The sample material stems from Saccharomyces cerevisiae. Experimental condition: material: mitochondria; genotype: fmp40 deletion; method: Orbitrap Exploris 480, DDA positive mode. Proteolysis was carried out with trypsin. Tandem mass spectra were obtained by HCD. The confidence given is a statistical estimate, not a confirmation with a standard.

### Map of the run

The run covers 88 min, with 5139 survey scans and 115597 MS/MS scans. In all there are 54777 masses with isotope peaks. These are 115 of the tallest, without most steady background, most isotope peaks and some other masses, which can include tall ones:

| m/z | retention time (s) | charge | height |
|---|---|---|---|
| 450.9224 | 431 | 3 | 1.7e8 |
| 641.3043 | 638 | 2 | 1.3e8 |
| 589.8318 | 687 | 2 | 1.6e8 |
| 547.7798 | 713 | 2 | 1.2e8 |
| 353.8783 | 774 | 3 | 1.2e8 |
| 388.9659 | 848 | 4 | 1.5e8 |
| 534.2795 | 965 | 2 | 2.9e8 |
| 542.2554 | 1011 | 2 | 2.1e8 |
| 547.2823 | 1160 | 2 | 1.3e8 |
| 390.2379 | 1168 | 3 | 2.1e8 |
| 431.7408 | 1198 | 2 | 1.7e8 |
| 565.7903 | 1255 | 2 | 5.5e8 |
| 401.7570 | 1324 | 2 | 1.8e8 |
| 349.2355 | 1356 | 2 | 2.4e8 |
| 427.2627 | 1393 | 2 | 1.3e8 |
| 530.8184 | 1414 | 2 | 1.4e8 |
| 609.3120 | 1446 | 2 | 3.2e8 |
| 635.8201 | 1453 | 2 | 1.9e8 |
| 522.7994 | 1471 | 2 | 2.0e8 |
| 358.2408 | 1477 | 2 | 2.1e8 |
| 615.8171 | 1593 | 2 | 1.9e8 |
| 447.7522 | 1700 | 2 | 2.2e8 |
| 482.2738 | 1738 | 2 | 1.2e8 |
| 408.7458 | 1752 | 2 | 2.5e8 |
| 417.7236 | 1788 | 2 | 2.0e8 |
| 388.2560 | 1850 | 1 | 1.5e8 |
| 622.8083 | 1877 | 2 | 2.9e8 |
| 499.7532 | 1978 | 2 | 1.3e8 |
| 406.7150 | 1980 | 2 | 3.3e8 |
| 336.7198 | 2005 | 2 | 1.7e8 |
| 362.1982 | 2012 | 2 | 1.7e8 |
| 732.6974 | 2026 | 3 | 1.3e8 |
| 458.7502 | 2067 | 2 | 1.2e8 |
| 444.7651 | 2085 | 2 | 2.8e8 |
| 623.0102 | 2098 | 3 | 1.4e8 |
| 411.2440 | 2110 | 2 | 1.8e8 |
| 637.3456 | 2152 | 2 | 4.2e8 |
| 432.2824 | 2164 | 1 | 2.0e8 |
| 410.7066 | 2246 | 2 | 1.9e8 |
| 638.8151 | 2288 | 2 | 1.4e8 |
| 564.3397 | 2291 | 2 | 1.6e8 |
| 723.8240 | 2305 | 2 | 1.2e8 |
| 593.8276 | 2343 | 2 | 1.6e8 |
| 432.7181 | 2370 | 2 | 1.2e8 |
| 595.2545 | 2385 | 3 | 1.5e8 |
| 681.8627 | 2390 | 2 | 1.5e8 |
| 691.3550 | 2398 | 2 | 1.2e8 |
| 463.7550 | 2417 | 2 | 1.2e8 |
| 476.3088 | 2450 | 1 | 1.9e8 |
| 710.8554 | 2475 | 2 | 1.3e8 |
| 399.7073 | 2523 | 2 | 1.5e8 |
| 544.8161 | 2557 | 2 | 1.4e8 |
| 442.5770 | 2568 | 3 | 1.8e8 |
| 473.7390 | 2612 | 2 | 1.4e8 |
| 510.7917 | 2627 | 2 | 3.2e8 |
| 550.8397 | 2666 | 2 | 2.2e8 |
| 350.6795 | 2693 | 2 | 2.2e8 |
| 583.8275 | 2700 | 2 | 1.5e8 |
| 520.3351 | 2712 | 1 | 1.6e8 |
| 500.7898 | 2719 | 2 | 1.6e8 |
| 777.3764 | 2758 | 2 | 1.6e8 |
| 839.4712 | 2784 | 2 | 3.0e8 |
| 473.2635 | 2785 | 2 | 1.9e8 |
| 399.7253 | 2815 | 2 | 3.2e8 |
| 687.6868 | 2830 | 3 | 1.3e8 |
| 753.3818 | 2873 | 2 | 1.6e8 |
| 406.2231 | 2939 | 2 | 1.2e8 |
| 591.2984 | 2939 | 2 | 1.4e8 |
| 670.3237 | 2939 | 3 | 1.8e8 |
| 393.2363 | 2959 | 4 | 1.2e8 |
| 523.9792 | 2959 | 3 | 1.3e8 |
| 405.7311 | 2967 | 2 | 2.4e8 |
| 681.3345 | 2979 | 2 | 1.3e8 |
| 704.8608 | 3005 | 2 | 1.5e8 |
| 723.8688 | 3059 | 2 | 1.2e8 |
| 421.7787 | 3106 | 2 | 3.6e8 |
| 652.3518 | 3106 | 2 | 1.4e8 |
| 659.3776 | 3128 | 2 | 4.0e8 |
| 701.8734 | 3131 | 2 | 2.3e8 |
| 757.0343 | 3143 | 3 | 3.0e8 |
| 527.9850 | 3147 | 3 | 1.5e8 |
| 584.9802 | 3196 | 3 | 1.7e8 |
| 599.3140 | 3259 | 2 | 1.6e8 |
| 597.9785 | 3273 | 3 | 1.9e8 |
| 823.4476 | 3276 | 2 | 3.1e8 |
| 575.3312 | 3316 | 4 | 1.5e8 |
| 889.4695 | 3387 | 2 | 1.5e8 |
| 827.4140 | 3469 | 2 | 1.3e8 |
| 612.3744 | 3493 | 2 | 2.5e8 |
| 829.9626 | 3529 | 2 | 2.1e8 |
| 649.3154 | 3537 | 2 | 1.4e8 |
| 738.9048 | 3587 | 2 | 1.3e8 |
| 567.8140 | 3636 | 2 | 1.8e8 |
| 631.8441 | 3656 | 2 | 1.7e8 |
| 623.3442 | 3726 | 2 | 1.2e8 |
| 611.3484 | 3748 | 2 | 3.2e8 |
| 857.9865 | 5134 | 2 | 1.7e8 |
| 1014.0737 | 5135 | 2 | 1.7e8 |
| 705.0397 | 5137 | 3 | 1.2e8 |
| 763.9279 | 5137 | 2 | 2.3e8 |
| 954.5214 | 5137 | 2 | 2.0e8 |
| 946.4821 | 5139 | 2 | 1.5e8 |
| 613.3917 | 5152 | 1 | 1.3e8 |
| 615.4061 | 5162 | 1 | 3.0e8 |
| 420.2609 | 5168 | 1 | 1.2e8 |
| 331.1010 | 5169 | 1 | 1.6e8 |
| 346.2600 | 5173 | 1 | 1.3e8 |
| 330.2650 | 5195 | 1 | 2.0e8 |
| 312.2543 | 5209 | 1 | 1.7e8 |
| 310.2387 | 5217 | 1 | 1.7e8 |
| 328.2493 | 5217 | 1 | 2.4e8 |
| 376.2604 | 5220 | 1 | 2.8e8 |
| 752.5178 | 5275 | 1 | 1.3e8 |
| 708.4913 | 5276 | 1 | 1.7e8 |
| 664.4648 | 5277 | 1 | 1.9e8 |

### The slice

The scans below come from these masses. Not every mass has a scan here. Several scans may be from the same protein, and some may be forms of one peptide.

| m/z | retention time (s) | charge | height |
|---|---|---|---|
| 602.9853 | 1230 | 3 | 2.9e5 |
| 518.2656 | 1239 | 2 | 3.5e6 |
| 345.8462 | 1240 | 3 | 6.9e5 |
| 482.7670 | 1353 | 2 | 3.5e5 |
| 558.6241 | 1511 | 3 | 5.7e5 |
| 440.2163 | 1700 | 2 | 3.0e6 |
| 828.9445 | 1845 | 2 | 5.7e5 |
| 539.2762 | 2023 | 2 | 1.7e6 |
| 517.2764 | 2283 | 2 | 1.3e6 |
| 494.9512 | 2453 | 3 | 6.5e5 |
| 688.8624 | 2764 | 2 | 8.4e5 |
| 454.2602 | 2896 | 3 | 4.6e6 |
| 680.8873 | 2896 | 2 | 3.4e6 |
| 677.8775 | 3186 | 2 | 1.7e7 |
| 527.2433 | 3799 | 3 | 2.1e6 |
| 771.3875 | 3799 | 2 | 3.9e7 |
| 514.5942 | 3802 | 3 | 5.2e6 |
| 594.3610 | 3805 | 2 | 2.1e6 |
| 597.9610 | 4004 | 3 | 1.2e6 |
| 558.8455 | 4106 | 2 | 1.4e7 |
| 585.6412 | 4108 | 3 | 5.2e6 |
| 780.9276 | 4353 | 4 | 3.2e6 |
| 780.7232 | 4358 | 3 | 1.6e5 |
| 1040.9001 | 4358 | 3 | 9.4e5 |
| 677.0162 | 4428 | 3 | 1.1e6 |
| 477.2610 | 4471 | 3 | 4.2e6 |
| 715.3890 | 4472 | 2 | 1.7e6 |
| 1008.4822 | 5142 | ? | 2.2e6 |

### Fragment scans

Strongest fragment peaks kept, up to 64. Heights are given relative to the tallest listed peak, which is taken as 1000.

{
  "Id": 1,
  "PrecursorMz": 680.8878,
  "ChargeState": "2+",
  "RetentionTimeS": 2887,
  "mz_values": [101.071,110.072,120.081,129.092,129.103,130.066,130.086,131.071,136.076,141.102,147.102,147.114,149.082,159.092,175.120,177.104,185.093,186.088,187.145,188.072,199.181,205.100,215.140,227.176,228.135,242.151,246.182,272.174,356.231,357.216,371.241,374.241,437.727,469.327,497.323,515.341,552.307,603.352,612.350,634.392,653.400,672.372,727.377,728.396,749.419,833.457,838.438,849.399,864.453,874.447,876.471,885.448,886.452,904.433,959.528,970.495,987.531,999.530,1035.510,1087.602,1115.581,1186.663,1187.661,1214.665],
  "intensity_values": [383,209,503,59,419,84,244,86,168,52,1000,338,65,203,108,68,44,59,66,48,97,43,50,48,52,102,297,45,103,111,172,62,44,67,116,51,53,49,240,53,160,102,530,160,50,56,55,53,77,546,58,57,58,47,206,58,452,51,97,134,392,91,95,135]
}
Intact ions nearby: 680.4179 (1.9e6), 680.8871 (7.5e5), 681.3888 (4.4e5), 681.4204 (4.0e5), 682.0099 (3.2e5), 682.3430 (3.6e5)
Putative peptide: RGLAVN(deam)DFLQVK
Match probability: 0.99
From: Rotenone-insensitive NADH-ubiquinone oxidoreductase, mitochondrial (NDI1, P32340)
Fragment annotation:
immonium Q: 101.07
immonium F: 120.08
y(1)-H2O: 129.10
y(1)-NH3: 130.09
y(1): 147.11
internal QV: 228.14
internal LQ: 242.15
y(2): 246.18
y(3)-H2O: 356.23
y(3)-NH3: 357.22
y(3): 374.24
b(8)²⁺: 437.73
a(5): 469.33
b(5): 497.32
b(6): 612.35
y(5): 634.39
precursor-NH3²⁺: 672.37
b(7): 727.38
y(6): 749.42
y(7): 864.45
b(8): 874.45
b(9)-NH3: 970.50
b(9): 987.53
a(10): 1087.60
b(10): 1115.58
y(11)-H2O: 1186.66
y(11)-H2O M+1: 1187.66
b(11): 1214.67

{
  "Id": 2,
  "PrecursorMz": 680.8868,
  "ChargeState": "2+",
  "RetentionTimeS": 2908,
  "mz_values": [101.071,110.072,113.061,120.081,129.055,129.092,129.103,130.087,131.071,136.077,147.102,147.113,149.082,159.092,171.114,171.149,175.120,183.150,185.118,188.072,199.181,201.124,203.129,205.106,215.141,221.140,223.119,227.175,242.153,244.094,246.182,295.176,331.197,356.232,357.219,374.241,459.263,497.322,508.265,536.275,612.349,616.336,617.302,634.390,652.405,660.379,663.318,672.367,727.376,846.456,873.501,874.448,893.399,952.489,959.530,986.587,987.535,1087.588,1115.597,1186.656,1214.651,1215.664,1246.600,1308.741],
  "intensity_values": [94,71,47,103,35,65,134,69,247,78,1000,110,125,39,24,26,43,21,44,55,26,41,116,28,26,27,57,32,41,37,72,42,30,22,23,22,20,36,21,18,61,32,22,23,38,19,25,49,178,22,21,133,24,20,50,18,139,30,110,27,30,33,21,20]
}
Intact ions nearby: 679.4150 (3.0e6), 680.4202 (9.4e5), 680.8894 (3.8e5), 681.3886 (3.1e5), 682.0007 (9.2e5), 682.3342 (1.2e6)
Same precursor as scan 1 and at about the same time. Shared peaks include scan 1's b(8), b(9), b(10), b(11), y(1), y(2), y(3) and y(5).
Putative peptide: RGLAVN(deam)DFLQVK
Match probability: 0.99
From: Rotenone-insensitive NADH-ubiquinone oxidoreductase, mitochondrial (NDI1, P32340)
Fragment annotation:
immonium Q: 101.07
immonium F: 120.08
y(1)-H2O: 129.10
y(1)-NH3: 130.09
y(1): 147.11
internal GLA: 242.15
y(2): 246.18
y(3)-H2O: 356.23
y(3)-NH3: 357.22
y(3): 374.24
b(5): 497.32
b(6): 612.35
y(5): 634.39
precursor-NH3²⁺: 672.37
b(7): 727.38
a(8): 846.46
b(8): 874.45
a(9): 959.53
b(9): 987.54
a(10): 1087.59
b(10): 1115.60
y(11)-H2O: 1186.66
b(11): 1214.65
b(11) M+1: 1215.66

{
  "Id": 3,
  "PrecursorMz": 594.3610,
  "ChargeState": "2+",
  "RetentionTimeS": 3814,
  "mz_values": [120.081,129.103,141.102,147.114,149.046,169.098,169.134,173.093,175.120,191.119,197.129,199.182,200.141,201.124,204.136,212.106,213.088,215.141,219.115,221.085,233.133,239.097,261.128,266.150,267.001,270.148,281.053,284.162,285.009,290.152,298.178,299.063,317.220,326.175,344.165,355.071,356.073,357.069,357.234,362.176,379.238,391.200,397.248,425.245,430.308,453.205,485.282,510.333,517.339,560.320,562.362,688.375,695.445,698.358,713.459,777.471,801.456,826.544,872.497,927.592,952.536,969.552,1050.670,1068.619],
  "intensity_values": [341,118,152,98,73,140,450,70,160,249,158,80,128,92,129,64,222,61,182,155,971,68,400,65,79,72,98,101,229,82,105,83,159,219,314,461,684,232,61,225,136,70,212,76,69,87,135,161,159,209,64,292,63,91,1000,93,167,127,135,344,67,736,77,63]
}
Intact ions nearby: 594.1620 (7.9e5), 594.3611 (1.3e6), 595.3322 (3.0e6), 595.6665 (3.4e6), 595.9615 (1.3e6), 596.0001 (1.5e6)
Putative peptide: M(ox)ITIPVSILGK
Match probability: 0.99
From: Large ribosomal subunit protein uL24m (MRPL40, P36534)
Fragment annotation:
y(1)-H2O: 129.10
y(1): 147.11
b(2)-CH4SO: 197.13
y(2): 204.14
a(2): 233.13
b(2): 261.13
internal PVS-H2O: 266.15
internal PVS: 284.16
b(3)-CH4SO: 298.18
y(3): 317.22
b(3)-H2O: 344.17
y(7)²⁺: 357.23
b(3): 362.18
internal IPVS: 397.25
y(4): 430.31
internal PVSIL: 510.33
y(5): 517.34
precursor-CH4SO²⁺: 562.36
y(7)-H2O: 695.45
y(7): 713.46
y(8): 826.54
y(9): 927.59

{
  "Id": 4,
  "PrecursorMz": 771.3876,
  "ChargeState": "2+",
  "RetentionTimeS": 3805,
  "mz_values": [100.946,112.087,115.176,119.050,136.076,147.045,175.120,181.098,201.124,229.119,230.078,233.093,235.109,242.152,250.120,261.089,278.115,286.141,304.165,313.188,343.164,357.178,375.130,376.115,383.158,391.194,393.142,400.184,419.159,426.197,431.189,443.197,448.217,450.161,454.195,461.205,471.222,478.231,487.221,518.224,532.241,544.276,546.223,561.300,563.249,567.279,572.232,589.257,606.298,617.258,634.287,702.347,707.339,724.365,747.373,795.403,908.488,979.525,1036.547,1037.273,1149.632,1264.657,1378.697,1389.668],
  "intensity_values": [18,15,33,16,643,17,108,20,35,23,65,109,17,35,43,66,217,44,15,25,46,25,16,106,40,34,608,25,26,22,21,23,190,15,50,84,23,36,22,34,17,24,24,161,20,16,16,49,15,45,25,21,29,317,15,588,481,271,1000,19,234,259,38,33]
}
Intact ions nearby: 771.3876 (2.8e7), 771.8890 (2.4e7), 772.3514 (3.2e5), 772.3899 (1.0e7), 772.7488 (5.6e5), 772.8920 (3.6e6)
Putative peptide: YNDLGALAYLGSER
Match probability: 0.99
From: Rotenone-insensitive NADH-ubiquinone oxidoreductase, mitochondrial (NDI1, P32340)
Fragment annotation:
immonium R-NH3: 112.09
immonium Y: 136.08
y(1): 175.12
internal DL-CO: 201.12
internal DL: 229.12
internal ND: 230.08
internal AY: 235.11
internal LGA: 242.15
a(2): 250.12
b(2)-NH3: 261.09
b(2): 278.12
internal DLG: 286.14
y(2): 304.17
internal GALA: 313.19
internal NDL: 343.16
internal DLGA: 357.18
b(3)-H2O: 375.13
b(3)-NH3: 376.12
y(3): 391.19
b(3): 393.14
internal NDLG: 400.18
y(4)-NH3: 431.19
y(4): 448.22
y(5)-NH3: 544.28
b(5)-NH3: 546.22
y(5): 561.30
b(5): 563.25
b(6)-NH3: 617.26
b(6): 634.29
y(6)-NH3: 707.34
y(6): 724.37
b(7): 747.37
y(7): 795.40
y(8): 908.49
y(9): 979.53
y(10): 1036.55
y(11): 1149.63
y(12): 1264.66
y(13): 1378.70

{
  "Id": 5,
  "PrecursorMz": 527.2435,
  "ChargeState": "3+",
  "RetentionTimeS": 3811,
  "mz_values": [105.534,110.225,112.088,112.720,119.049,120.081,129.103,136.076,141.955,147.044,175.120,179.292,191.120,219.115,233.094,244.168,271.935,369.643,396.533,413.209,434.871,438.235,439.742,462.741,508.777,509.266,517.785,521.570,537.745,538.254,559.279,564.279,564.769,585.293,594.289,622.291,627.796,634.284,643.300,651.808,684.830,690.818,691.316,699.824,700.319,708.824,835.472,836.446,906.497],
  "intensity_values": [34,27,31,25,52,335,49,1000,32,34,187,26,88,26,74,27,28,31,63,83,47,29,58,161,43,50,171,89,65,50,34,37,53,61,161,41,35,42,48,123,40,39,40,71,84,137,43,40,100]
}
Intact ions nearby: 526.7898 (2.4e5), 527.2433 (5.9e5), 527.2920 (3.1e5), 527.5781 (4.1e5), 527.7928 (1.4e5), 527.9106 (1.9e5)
Putative peptide: YNDLGALAYLGSER with a calcium ion in place of two protons (+37.947 Da); the site is not settled
Match probability: 0.25
Other possibilities: something unlisted [0.75]
From: Rotenone-insensitive NADH-ubiquinone oxidoreductase, mitochondrial (NDI1, P32340), if the peptide is right
Fragment annotation:
immonium R-NH3: 112.09
immonium Y: 136.08
y(1): 175.12
y(12)³⁺: 434.87
precursor-NH3³⁺: 521.57
y(10)²⁺: 537.75
y(11)-H2O²⁺: 585.29
y(11)²⁺: 594.29
b(6): 634.28
y(12)-NH3²⁺: 643.30
y(12)²⁺: 651.81
y(13)-H2O²⁺: 699.82
y(13)-NH3²⁺: 700.32
y(13)²⁺: 708.82

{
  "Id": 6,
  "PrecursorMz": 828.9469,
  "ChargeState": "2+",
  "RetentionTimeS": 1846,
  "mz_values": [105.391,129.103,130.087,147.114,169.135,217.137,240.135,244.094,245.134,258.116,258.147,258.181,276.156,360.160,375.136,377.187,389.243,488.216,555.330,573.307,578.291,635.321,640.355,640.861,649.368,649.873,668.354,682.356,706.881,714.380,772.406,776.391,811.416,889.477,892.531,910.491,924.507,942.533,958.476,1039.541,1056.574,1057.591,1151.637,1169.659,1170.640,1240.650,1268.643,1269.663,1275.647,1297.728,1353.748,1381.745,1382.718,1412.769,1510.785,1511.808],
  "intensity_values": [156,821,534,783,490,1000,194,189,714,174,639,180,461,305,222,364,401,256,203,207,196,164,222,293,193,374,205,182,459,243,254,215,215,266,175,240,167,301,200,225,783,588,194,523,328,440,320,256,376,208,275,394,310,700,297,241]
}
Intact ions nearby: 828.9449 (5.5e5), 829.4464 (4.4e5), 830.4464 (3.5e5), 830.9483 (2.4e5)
Putative peptide: LMDQINSRPNVLEK
Match probability: 0.99
From: Uncharacterized protein YGL041W-A, mitochondrial (YGL041W-A, P0C5N3)
Fragment annotation:
y(1)-H2O: 129.10
y(1)-NH3: 130.09
y(1): 147.11
a(2): 217.14
internal DQ: 244.09
b(2): 245.13
y(2)-H2O: 258.15
y(2): 276.16
b(3): 360.16
internal MDQ: 375.14
y(3): 389.24
b(4): 488.22
y(11)-H2O²⁺: 640.36
y(11)-NH3²⁺: 640.86
y(11)²⁺: 649.37
b(12)-H2O²⁺: 682.36
y(12)²⁺: 706.88
y(13)²⁺: 772.41
y(8): 942.53
b(8): 958.48
y(9)-NH3: 1039.54
y(9): 1056.57
y(10)-H2O: 1151.64
y(10): 1169.66
a(11): 1240.65
b(11): 1268.64
y(11): 1297.73
b(12): 1381.75
y(12): 1412.77
b(13): 1510.79

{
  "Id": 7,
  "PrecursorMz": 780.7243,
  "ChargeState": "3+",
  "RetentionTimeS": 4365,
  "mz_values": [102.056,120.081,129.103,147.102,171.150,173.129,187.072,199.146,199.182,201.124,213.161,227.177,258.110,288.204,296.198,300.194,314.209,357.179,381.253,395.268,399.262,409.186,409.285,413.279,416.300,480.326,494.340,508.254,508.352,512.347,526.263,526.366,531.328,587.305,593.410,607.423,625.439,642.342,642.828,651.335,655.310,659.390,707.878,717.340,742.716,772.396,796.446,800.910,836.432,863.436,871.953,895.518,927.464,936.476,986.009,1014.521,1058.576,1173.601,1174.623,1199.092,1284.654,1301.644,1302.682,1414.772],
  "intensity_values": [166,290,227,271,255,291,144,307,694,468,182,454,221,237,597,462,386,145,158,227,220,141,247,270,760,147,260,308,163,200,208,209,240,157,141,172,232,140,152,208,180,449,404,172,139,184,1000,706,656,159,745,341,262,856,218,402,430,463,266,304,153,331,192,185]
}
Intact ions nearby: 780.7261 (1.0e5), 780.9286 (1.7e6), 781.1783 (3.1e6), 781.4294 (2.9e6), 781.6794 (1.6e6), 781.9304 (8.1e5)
Putative peptide: GGPTGVEAAGELQDYVHQDLRK
Match probability: 0.99
From: Rotenone-insensitive NADH-ubiquinone oxidoreductase, mitochondrial (NDI1, P32340)
Fragment annotation:
immonium E: 102.06
y(1)-H2O: 129.10
internal GE: 187.07
internal AGE: 258.11
internal LQD: 357.18
y(3): 416.30
y(4): 531.33
y(9)²⁺: 587.31
y(10)-H2O²⁺: 642.34
y(10)-NH3²⁺: 642.83
y(10)²⁺: 651.34
y(5): 659.39
y(11)²⁺: 707.88
y(20)³⁺: 742.72
y(12)²⁺: 772.40
y(6): 796.45
y(13)²⁺: 800.91
y(14)²⁺: 836.43
y(15)-NH3²⁺: 863.44
y(15)²⁺: 871.95
y(7): 895.52
y(16)-H2O²⁺: 927.46
y(16)²⁺: 936.48
y(17)²⁺: 986.01
y(18)²⁺: 1014.52
y(8): 1058.58
y(9): 1173.60
y(10)-NH3: 1284.65
y(10): 1301.64
y(11): 1414.77

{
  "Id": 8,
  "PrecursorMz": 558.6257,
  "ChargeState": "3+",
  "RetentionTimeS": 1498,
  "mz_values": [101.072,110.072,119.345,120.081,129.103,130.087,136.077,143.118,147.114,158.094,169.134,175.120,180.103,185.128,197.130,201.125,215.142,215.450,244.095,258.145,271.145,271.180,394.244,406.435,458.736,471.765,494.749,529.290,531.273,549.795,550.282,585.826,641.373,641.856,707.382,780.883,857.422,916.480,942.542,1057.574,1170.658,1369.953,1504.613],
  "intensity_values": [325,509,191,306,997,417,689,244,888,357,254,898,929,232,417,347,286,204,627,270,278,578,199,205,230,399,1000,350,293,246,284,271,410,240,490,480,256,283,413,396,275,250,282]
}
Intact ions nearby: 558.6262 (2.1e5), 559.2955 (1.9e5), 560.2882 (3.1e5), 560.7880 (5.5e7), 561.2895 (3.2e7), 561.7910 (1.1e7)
Compared with scan 6, this peptide measures about 16.98 Da heavier. Shared peaks include that scan's y(1) and y(8). Moved by the same mass, divided by the ion's charge: that scan's y(13)²⁺ to 780.88.
Putative peptide: LM(ox)DQIN(deam)SRPNVLEK
Match probability: 0.85
Other possibilities: something unlisted [0.15]
From: Uncharacterized protein YGL041W-A, mitochondrial (YGL041W-A, P0C5N3)
Fragment annotation:
immonium Q: 101.07
y(1)-H2O: 129.10
y(1)-NH3: 130.09
y(1): 147.11
b(2)-CH4SO: 197.13
y(2)-H2O: 258.15
y(9)²⁺: 529.29
y(10)²⁺: 585.83
y(12)²⁺: 707.38
y(13)²⁺: 780.88
y(8): 942.54
y(9): 1057.57
y(10): 1170.66

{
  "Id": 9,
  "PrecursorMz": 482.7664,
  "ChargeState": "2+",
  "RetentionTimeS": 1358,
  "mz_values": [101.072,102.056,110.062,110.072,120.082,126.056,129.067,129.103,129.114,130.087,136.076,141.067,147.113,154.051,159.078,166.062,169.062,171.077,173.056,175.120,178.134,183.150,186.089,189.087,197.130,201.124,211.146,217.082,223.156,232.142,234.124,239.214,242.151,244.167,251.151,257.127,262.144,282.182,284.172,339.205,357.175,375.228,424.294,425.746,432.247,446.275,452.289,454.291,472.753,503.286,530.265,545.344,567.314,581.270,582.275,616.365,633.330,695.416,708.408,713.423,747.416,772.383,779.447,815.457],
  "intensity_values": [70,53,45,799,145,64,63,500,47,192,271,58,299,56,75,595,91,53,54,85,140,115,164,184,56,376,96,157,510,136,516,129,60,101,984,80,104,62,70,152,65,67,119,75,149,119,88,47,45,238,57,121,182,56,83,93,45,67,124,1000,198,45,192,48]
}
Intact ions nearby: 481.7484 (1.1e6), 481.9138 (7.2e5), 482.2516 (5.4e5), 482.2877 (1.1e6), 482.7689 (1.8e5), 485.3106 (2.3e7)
Putative peptide: GQAYVALSR
Match probability: 0.90
From: ATP-dependent DNA helicase PIF1 (PIF1, P07271)
Fragment annotation:
immonium Q: 101.07
immonium R: 129.11
immonium Y: 136.08
b(2)-NH3: 169.06
y(1): 175.12
b(2): 186.09
b(3): 257.13
y(4): 446.28
y(5): 545.34
y(6): 708.41
y(7): 779.45
Looks chimeric with: LHPLAGLDK/2 at m/z 482.29, with y(1) 147.11, b(2) 251.15, y(2) 262.14, y(3) 375.23, y(4) 432.25, y(5) 503.29, y(7) 713.42

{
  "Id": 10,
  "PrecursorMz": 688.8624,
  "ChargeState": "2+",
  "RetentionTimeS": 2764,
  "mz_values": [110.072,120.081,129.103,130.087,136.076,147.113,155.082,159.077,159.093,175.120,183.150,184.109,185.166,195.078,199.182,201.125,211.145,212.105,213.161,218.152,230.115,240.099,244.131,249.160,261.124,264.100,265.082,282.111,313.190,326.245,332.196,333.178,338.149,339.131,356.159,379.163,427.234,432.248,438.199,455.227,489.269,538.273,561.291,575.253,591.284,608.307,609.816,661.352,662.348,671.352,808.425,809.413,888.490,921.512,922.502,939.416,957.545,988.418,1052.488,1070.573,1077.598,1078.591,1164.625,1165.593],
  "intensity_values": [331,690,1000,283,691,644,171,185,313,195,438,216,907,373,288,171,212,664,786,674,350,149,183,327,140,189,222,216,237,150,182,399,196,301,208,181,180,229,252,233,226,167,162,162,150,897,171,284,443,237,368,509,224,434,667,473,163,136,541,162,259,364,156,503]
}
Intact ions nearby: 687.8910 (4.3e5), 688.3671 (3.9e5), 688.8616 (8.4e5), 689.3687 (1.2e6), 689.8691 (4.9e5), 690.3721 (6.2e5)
Putative peptide: NPSGVLFTEVN(deam)AK
Match probability: 0.98
From: Large ribosomal subunit protein mL57 (MRPL15, P36523)
Fragment annotation:
immonium F: 120.08
y(1)-H2O: 129.10
y(1)-NH3: 130.09
y(1): 147.11
a(2): 184.11
b(2)-NH3: 195.08
y(2)-NH3: 201.13
b(2): 212.11
y(2): 218.15
internal SGV: 244.13
b(3)-NH3: 282.11
y(3): 333.18
b(4)-H2O: 338.15
b(4)-NH3: 339.13
b(4): 356.16
a(5): 427.23
y(4): 432.25
b(5)-NH3: 438.20
b(5): 455.23
y(5): 561.29
y(6): 662.35
y(7): 809.41
y(8): 922.50
y(10): 1078.59

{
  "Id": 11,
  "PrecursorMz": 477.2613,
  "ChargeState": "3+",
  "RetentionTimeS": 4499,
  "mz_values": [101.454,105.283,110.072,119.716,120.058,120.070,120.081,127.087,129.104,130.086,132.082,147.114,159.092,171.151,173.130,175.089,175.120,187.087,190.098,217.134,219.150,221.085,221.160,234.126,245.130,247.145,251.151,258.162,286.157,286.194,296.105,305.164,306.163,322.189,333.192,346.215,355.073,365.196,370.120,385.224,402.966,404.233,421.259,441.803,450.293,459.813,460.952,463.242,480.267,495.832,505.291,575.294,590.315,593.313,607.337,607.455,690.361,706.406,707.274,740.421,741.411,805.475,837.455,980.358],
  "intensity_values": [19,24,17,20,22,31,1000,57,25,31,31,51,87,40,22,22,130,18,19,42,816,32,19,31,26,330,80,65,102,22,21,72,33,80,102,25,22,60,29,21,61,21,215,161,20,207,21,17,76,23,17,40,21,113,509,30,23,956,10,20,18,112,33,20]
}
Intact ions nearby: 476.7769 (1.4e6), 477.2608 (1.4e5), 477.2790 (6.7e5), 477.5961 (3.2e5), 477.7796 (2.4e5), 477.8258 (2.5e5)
Putative peptide: LHNLDPFIFWK
Match probability: 0.99
From: Large ribosomal subunit protein mL57 (MRPL15, P36523)
Fragment annotation:
immonium H: 110.07
immonium F: 120.08
y(1)-H2O: 129.10
y(1)-NH3: 130.09
y(1): 147.11
immonium W: 159.09
b(2): 251.15
y(2): 333.19
b(3): 365.20
y(3)-NH3: 463.24
y(3): 480.27
b(5)-H2O: 575.29
y(9)²⁺: 590.32
b(5): 593.31
b(6): 690.36
y(5): 740.42
y(6): 837.46

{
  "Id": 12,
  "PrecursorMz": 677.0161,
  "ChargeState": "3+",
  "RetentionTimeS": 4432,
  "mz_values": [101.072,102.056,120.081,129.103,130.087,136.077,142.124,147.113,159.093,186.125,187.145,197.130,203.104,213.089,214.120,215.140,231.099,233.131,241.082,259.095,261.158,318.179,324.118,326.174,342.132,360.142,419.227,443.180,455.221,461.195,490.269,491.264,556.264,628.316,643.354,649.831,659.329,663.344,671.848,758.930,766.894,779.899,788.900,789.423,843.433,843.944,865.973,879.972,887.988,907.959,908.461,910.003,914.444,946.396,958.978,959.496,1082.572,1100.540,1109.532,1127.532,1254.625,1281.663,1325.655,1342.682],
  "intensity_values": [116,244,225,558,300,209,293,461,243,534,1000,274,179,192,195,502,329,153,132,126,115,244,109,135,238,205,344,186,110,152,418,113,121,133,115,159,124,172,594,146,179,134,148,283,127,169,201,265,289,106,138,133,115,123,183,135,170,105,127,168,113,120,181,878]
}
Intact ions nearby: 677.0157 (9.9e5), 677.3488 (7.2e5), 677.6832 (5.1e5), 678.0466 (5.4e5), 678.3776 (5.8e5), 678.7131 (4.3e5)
Putative peptide: unidentified

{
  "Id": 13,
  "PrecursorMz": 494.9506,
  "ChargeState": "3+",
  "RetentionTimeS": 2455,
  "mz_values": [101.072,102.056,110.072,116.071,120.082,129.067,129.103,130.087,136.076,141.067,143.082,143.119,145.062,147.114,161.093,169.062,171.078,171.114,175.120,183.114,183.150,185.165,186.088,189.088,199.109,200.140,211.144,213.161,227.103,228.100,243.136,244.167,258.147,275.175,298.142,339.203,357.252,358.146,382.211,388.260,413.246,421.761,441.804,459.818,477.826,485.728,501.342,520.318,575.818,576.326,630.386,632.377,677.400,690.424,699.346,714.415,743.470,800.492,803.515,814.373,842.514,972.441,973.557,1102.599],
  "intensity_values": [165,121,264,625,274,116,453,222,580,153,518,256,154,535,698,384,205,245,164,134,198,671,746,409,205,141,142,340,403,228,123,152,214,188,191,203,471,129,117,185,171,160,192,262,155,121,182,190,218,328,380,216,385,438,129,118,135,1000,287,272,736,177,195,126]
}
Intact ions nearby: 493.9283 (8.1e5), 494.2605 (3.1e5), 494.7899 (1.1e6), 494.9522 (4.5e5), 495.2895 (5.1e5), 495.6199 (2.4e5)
Putative peptide: LVAPEMPLTEVRK
Match probability: 0.99
From: Large ribosomal subunit protein uL24m (MRPL40, P36534)
Fragment annotation:
immonium E: 102.06
y(1)-H2O: 129.10
y(1)-NH3: 130.09
y(1): 147.11
a(2): 185.17
b(2): 213.16
y(7)-NH3²⁺: 413.25
y(7)²⁺: 421.76
y(5): 632.38
y(7): 842.51
y(8): 973.56
y(9): 1102.60
Looks chimeric with: STGLELLQK/2 at m/z 494.79, with b(2) 189.09, y(2) 275.18, y(3) 388.26, y(4) 501.34, y(5) 630.39, y(6) 743.47, y(7) 800.49

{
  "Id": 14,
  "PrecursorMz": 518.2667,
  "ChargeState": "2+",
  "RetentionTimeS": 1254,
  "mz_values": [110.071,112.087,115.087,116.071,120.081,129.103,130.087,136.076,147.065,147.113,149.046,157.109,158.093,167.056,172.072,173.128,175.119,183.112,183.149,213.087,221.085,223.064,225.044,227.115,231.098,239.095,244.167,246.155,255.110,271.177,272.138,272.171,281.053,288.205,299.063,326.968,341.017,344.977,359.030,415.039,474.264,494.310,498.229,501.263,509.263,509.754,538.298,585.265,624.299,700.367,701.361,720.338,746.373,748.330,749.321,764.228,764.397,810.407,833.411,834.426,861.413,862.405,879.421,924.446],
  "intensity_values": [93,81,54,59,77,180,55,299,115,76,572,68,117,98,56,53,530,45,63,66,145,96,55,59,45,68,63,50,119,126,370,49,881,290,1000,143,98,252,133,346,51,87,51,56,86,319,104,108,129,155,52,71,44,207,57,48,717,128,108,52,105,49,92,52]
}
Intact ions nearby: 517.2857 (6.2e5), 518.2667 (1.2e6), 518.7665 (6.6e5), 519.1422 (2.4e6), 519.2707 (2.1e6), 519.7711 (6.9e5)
Putative peptide: RDPESYLR
Match probability: 0.99
From: Large ribosomal subunit protein mL57 (MRPL15, P36523)
Fragment annotation:
immonium R-NH3: 112.09
immonium Y: 136.08
y(1)-H2O: 157.11
y(1)-NH3: 158.09
y(1): 175.12
b(2)-NH3: 255.11
y(2)-NH3: 271.18
b(2): 272.14
y(2): 288.21
b(4): 498.23
precursor-H2O²⁺: 509.26
precursor-NH3²⁺: 509.75
y(4): 538.30
b(5): 585.27
a(6): 720.34
b(6): 748.33
y(6): 764.40
b(7): 861.41
y(7)-NH3: 862.41
y(7): 879.42

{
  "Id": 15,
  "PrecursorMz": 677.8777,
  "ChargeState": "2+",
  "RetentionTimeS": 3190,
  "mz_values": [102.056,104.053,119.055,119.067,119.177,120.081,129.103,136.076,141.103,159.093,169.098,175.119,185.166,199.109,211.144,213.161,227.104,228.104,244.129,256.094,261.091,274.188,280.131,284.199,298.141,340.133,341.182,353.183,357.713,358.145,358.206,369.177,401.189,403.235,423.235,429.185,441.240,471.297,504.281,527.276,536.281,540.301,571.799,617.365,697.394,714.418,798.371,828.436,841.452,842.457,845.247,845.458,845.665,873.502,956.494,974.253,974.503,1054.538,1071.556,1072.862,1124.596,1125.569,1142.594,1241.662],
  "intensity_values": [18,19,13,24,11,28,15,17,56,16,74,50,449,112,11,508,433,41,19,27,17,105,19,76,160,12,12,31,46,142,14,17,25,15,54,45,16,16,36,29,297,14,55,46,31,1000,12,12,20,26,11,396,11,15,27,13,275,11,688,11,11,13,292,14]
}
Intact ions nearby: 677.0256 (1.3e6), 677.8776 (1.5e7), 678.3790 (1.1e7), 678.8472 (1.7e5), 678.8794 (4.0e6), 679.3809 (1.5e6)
Relative to scan 13, the neutral mass is about 128.09 Da lighter. The peaks in common include scan 13's b(2). Shifted by that mass, divided by the ion's charge: that scan's y(5) to 504.28 (y(4) here), y(7) to 714.42 (y(6) here), y(7)²⁺ to 357.71 (y(6)²⁺ here), y(8) to 845.46 (y(7) here), y(9) to 974.50 (y(8) here).
Putative peptide: LVAPEMPLTEVR
Match probability: 0.99
From: Large ribosomal subunit protein uL24m (MRPL40, P36534)
Fragment annotation:
immonium E: 102.06
immonium M: 104.05
internal AP-CO: 141.10
internal AP: 169.10
y(1): 175.12
a(2): 185.17
internal PE-CO: 199.11
internal PL: 211.14
b(2): 213.16
internal PE: 227.10
internal EM: 261.09
y(2): 274.19
internal APE-H2O: 280.13
b(3): 284.20
internal APE: 298.14
internal PEM-H2O: 340.13
y(6)²⁺: 357.71
internal PEM: 358.15
y(3): 403.24
y(7)²⁺: 423.24
internal APEM: 429.19
internal PLTE: 441.24
y(4): 504.28
y(9)-H2O²⁺: 527.28
y(9)²⁺: 536.28
y(10)²⁺: 571.80
y(5): 617.37
y(6)-NH3: 697.39
y(6): 714.42
y(7)-NH3: 828.44
y(7): 845.46
y(8)-H2O: 956.49
y(8): 974.50
y(9)-NH3: 1054.54
y(9): 1071.56
y(10)-NH3: 1125.57
y(10): 1142.59
y(11): 1241.66

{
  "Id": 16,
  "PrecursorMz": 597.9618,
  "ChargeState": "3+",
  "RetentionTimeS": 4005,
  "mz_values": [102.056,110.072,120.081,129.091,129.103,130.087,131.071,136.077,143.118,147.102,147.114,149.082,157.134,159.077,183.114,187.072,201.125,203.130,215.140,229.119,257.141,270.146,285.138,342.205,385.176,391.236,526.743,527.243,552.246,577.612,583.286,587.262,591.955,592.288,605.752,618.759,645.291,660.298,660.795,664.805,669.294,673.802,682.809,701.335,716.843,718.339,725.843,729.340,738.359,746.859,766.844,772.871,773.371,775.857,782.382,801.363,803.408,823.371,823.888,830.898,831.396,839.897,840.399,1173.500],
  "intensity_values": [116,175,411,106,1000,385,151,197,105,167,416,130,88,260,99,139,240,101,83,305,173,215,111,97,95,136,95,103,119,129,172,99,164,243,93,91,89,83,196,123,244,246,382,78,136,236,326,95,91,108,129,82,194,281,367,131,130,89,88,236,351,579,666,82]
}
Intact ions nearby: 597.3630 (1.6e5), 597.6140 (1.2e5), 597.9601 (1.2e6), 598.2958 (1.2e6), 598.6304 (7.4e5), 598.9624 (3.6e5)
Putative peptide: IDLLFEENNFKPFK and a calcium ion in place of two protons (+37.947 Da), position not fixed by the fragments
Match probability: 0.40
Other possibilities: something unlisted [0.60]
From: Rotenone-insensitive NADH-ubiquinone oxidoreductase, mitochondrial (NDI1, P32340), if the peptide is right
Fragment annotation:
immonium E: 102.06
immonium F: 120.08
y(1)-H2O: 129.10
y(1)-NH3: 130.09
y(1): 147.11
a(2): 201.13
b(2): 229.12
b(3): 342.21
y(3): 391.24
precursor-H2O³⁺: 591.96
precursor-NH3³⁺: 592.29
y(10)-H2O²⁺: 660.30
y(10)-NH3²⁺: 660.80
y(10)²⁺: 669.29
b(11)²⁺: 701.34
y(11)-H2O²⁺: 716.84
y(11)²⁺: 725.84
y(12)-H2O²⁺: 773.37
y(12)²⁺: 782.38
b(13)²⁺: 823.37
y(13)-H2O²⁺: 830.90
y(13)-NH3²⁺: 831.40
y(13)²⁺: 839.90
y(13)²⁺ M+1: 840.40
y(9)-NH3: 1173.50

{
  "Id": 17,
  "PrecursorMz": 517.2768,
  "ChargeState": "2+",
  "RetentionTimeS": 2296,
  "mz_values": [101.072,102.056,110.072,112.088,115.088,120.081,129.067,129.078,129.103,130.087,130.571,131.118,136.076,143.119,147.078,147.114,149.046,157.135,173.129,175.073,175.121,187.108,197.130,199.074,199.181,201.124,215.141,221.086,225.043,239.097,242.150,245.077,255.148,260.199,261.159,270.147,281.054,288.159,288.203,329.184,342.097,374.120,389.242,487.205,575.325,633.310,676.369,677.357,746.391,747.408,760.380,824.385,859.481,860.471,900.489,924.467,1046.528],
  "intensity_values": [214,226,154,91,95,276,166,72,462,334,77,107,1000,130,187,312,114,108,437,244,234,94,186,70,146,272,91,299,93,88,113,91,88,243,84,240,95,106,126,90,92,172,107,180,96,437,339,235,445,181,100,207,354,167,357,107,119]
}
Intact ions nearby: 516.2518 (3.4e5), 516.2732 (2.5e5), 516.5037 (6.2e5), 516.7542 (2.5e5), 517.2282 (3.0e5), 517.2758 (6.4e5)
Putative peptide: SSLIDEELK
Match probability: 0.99
From: Mitochondrial DnaJ homolog 2 (MDJ2, P42834)
Fragment annotation:
immonium E: 102.06
y(1)-H2O: 129.10
y(1)-NH3: 130.09
a(2): 147.08
y(1): 147.11
b(2): 175.07
y(2): 260.20
b(3)-H2O: 270.15
b(3): 288.16
internal DEE: 374.12
y(3): 389.24
internal IDEE: 487.21
y(5): 633.31
y(6): 746.39
y(7): 859.48

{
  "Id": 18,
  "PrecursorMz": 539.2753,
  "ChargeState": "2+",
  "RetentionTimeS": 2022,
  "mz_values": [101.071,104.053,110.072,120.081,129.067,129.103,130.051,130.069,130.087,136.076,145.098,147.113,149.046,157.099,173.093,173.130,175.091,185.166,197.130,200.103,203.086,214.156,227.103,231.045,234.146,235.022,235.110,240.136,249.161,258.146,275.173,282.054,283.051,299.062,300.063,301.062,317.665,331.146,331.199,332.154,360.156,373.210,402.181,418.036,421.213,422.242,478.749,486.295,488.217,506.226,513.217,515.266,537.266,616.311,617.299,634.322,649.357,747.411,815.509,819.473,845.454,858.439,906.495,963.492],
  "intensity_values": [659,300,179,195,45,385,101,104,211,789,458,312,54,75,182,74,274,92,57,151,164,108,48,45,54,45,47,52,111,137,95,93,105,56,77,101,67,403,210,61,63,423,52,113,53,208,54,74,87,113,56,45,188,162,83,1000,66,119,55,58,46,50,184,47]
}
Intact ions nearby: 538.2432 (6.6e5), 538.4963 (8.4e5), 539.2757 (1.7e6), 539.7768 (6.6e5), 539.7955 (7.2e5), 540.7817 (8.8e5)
Putative peptide: MAQIPN(deam)FQK
Match probability: 0.98
From: Rotenone-insensitive NADH-ubiquinone oxidoreductase, mitochondrial (NDI1, P32340)
Fragment annotation:
immonium Q: 101.07
immonium M: 104.05
immonium F: 120.08
y(1)-H2O: 129.10
y(1)-NH3: 130.09
y(1): 147.11
a(2): 175.09
b(2): 203.09
y(2)-NH3: 258.15
y(2): 275.17
y(5)²⁺: 317.67
b(3): 331.15
internal PN(deam)F: 360.16
y(3): 422.24
internal PN(deam)FQ: 488.22
y(4): 537.27
y(5)-NH3: 617.30
y(5): 634.32
y(6): 747.41
y(7)-NH3: 858.44

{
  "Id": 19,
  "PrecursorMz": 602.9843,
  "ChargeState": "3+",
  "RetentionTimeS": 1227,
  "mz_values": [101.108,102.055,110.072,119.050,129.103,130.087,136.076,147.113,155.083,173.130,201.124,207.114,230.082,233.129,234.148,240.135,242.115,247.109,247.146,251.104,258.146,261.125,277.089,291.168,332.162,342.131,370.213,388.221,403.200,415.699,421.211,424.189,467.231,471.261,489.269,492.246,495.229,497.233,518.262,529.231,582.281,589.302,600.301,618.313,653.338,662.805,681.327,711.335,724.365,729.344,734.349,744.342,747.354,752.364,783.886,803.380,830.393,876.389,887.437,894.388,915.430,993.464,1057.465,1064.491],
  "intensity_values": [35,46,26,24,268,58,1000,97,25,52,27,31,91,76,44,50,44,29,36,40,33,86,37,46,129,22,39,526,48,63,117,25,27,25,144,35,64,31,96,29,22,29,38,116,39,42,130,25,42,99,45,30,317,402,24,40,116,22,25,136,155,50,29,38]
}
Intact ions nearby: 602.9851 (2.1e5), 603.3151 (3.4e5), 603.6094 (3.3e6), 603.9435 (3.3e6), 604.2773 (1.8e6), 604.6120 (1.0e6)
Putative peptide: SFKPGIERM(ox)RAENAGK
Match probability: 0.20
Other possibilities: KLSSYAQSHLENTSIK at M+1 [0.05]; something unlisted [0.75]
Fragment annotation, taking the likeliest candidate:
immonium K: 101.11
immonium E: 102.06
y(1)-H2O: 129.10
y(1)-NH3: 130.09
y(1): 147.11
a(2): 207.11
y(3)-NH3: 258.15
y(5): 518.26
y(6): 589.30

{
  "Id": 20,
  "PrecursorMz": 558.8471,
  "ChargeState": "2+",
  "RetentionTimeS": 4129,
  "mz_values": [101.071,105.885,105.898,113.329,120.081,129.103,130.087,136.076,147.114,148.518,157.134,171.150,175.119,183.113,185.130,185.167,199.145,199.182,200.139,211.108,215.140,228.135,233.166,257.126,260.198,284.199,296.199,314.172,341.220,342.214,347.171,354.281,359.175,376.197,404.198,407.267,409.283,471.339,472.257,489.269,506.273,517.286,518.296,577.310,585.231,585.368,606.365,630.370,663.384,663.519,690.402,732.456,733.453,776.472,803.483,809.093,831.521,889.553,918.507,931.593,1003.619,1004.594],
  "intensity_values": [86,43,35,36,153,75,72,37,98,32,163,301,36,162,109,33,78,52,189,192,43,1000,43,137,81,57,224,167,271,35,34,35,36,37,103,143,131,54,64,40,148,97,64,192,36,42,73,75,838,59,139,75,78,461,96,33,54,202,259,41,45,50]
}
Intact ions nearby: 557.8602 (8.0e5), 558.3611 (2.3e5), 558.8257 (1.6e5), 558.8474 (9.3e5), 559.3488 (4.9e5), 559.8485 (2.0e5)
Putative peptide: LNLLGAQFLK
Match probability: 0.99
From: Large ribosomal subunit protein mL57 (MRPL15, P36523)
Fragment annotation:
immonium Q: 101.07
immonium F: 120.08
y(1)-H2O: 129.10
y(1)-NH3: 130.09
y(1): 147.11
a(2): 200.14
b(2)-NH3: 211.11
b(2): 228.14
internal GAQ: 257.13
y(2): 260.20
internal LLG: 284.20
b(3): 341.22
internal AQF: 347.17
internal GAQF: 404.20
y(3): 407.27
y(4)-NH3: 518.30
y(5): 606.37
y(6): 663.38
y(7): 776.47
y(8): 889.55

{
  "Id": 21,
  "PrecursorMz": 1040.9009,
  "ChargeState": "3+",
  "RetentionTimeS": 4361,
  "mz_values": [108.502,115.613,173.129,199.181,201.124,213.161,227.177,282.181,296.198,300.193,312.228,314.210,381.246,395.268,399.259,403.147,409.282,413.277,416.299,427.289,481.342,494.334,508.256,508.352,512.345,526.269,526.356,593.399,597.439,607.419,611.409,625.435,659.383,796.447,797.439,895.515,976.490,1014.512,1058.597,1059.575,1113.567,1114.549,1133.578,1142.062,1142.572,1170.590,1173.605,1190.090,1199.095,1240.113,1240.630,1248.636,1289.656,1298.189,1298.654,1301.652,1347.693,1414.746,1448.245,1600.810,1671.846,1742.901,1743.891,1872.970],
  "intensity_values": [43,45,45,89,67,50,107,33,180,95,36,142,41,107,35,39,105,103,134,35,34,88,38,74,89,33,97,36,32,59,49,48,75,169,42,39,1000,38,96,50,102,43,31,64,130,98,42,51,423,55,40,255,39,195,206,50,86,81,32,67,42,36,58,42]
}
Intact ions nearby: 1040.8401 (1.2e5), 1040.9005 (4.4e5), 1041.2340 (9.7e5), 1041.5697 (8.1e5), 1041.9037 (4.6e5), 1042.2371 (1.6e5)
Relative to scan 7, this peptide measures about 780.53 Da heavier. The two peak together, so the shorter may have broken off the longer in the ion source. Recurring here: that scan's y(3), y(5), y(6), y(7), y(9), y(10), y(11) and y(18)²⁺.
Putative peptide: LLSIVVVGGGPTGVEAAGELQDYVHQDLRK
Match probability: 0.99
From: Rotenone-insensitive NADH-ubiquinone oxidoreductase, mitochondrial (NDI1, P32340)
Fragment annotation:
internal LS-CO: 173.13
a(2): 199.18
internal LS: 201.12
internal IV: 213.16
b(2): 227.18
internal SIV-H2O: 282.18
b(3)-H2O: 296.20
internal SIV: 300.19
internal IVV: 312.23
b(3): 314.21
internal SIVV: 399.26
b(4)-H2O: 409.28
internal LSIV: 413.28
y(3): 416.30
b(4): 427.29
b(5)-H2O: 508.35
b(5): 526.36
a(6): 597.44
b(6)-H2O: 607.42
b(6): 625.44
y(5): 659.38
y(6): 796.45
y(7): 895.52
y(18)²⁺: 1014.51
y(20)²⁺: 1113.57
y(21)-NH3²⁺: 1133.58
y(21)²⁺: 1142.06
y(21)²⁺ M+1: 1142.57
y(22)²⁺: 1170.59
y(9): 1173.61
y(23)-H2O²⁺: 1190.09
y(23)²⁺: 1199.10
y(24)-NH3²⁺: 1240.11
y(24)²⁺: 1248.64
y(25)-NH3²⁺: 1289.66
y(10): 1301.65
y(26)²⁺: 1347.69
y(11): 1414.75
y(13): 1600.81
y(14): 1671.85
y(15): 1742.90
y(15) M+1: 1743.89

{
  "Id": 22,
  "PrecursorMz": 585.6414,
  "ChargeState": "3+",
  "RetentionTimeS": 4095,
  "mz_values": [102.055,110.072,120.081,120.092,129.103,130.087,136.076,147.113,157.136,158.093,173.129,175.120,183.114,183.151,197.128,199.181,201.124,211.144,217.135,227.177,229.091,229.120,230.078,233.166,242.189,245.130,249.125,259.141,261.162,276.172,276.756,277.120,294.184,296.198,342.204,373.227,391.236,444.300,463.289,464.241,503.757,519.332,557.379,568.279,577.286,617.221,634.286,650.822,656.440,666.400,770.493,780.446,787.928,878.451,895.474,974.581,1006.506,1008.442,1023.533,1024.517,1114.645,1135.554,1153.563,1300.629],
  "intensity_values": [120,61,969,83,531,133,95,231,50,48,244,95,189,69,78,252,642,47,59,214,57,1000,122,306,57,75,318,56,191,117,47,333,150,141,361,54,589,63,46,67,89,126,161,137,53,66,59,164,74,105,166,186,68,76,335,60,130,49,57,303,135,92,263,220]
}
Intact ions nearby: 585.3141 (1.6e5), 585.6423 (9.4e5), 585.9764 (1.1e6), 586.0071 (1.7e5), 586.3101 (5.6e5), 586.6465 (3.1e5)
Putative peptide: IDLLFEEN(deam)NFKPFK
Match probability: 0.95
From: Rotenone-insensitive NADH-ubiquinone oxidoreductase, mitochondrial (NDI1, P32340)
Fragment annotation:
immonium E: 102.06
immonium F: 120.08
y(1)-H2O: 129.10
y(1)-NH3: 130.09
y(1): 147.11
internal LL-CO: 199.18
a(2): 201.12
internal PF-CO: 217.14
internal LL: 227.18
b(2): 229.12
internal N(deam)N: 230.08
internal LF-CO: 233.17
internal PF: 245.13
internal FE-CO: 249.13
internal LF: 261.16
y(2)-H2O: 276.17
internal FE: 277.12
y(2): 294.18
b(3): 342.20
y(3)-H2O: 373.23
y(3): 391.24
y(8)-H2O²⁺: 503.76
y(4): 519.33
y(9)-H2O²⁺: 568.28
y(9)²⁺: 577.29
y(10)²⁺: 650.82
y(5): 666.40
y(6): 780.45
y(7)-NH3: 878.45
y(7): 895.47
y(8)-H2O: 1006.51
y(8): 1024.52
y(9)-H2O: 1135.55
y(9): 1153.56
y(10): 1300.63

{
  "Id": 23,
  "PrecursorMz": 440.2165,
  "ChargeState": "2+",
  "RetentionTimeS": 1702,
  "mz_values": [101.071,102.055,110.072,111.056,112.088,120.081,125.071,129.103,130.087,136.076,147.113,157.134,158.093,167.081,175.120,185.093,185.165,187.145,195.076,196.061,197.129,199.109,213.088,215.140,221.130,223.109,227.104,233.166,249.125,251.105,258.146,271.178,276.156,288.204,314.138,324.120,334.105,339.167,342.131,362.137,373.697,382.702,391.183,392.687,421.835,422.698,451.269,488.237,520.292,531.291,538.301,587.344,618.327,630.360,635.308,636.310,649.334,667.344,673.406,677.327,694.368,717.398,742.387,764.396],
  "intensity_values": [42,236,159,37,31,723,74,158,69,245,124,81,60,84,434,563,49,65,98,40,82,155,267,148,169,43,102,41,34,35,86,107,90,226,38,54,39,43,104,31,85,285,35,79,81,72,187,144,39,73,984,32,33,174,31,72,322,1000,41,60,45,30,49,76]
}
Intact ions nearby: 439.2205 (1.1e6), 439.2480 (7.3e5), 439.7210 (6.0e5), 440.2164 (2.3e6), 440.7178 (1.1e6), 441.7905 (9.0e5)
Relative to scan 14, the neutral mass is about 156.10 Da lighter. The peaks in common include scan 14's y(1), y(2), y(4) and y(6). Shifted by that mass: scan 14's b(4) to 342.13 (b(3) here).
Putative peptide: DPESYLR
Match probability: 0.99
From: Large ribosomal subunit protein mL57 (MRPL15, P36523)
Fragment annotation:
immonium E: 102.06
immonium R-NH3: 112.09
immonium Y: 136.08
y(1)-NH3: 158.09
y(1): 175.12
a(2): 185.09
b(2)-H2O: 195.08
internal PE-CO: 199.11
b(2): 213.09
internal SY-CO: 223.11
internal PE: 227.10
internal SY: 251.11
y(2)-NH3: 271.18
y(2): 288.20
a(3): 314.14
b(3)-H2O: 324.12
b(3): 342.13
y(6)-H2O²⁺: 373.70
y(6)²⁺: 382.70
y(3): 451.27
y(4)-H2O: 520.29
y(4): 538.30
y(5)-H2O: 649.33
y(5): 667.34
y(6): 764.40

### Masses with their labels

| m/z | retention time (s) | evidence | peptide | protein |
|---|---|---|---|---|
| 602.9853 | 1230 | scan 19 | SFKPGIERM(ox)RAENAGK (only a guess) | - |
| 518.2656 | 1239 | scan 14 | RDPESYLR | MRPL15 |
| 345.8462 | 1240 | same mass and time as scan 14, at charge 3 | RDPESYLR | MRPL15 |
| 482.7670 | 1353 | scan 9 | GQAYVALSR | PIF1 |
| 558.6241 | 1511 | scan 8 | LM(ox)DQIN(deam)SRPNVLEK | YGL041W-A |
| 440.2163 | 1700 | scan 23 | DPESYLR | MRPL15 |
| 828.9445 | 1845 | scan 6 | LMDQINSRPNVLEK | YGL041W-A |
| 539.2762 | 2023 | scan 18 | MAQIPN(deam)FQK | NDI1 |
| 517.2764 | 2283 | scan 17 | SSLIDEELK | MDJ2 |
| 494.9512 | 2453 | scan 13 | LVAPEMPLTEVRK | MRPL40 |
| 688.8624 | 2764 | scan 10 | NPSGVLFTEVN(deam)AK | MRPL15 |
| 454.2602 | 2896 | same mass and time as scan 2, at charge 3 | RGLAVN(deam)DFLQVK | NDI1 |
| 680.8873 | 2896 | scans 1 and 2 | RGLAVN(deam)DFLQVK | NDI1 |
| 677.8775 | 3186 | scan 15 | LVAPEMPLTEVR | MRPL40 |
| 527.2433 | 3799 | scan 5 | YNDLGALAYLGSER with a calcium ion in place of two protons (+37.947 Da); the site is not settled (only a guess) | NDI1, if the peptide is right |
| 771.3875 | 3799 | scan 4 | YNDLGALAYLGSER | NDI1 |
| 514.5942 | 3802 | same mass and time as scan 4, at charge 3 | YNDLGALAYLGSER | NDI1 |
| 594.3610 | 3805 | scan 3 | M(ox)ITIPVSILGK | MRPL40 |
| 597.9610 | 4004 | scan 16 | IDLLFEENNFKPFK and a calcium ion in place of two protons (+37.947 Da), position not fixed by the fragments (only a guess) | NDI1, if the peptide is right |
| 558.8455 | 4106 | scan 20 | LNLLGAQFLK | MRPL15 |
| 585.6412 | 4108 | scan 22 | IDLLFEEN(deam)NFKPFK | NDI1 |
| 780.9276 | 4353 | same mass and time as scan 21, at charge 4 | LLSIVVVGGGPTGVEAAGELQDYVHQDLRK | NDI1 |
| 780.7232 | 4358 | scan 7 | GGPTGVEAAGELQDYVHQDLRK | NDI1 |
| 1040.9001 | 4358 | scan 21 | LLSIVVVGGGPTGVEAAGELQDYVHQDLRK | NDI1 |
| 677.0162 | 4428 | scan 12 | no label | - |
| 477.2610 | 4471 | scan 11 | LHNLDPFIFWK | MRPL15 |
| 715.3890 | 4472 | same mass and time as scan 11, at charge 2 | LHNLDPFIFWK | MRPL15 |
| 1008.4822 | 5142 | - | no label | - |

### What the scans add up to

- Scans 1, 2, 4, 7, 18, 21 and 22: 6 peptides of Rotenone-insensitive NADH-ubiquinone oxidoreductase, mitochondrial (NDI1, P32340). These scans cover residues 228-257, 362-373, 410-418 and 427-454 of its 513 residues. Scans 5 and 16 may belong here too.
- Scans 3, 13 and 15: 3 peptides of Large ribosomal subunit protein uL24m (MRPL40, P36534). These scans cover residues 119-129 and 246-258 of its 297 residues.
- Scans 10, 11, 14, 20 and 23: 5 peptides of Large ribosomal subunit protein mL57 (MRPL15, P36523). These scans cover residues 43-63, 107-116 and 165-175 of its 253 residues.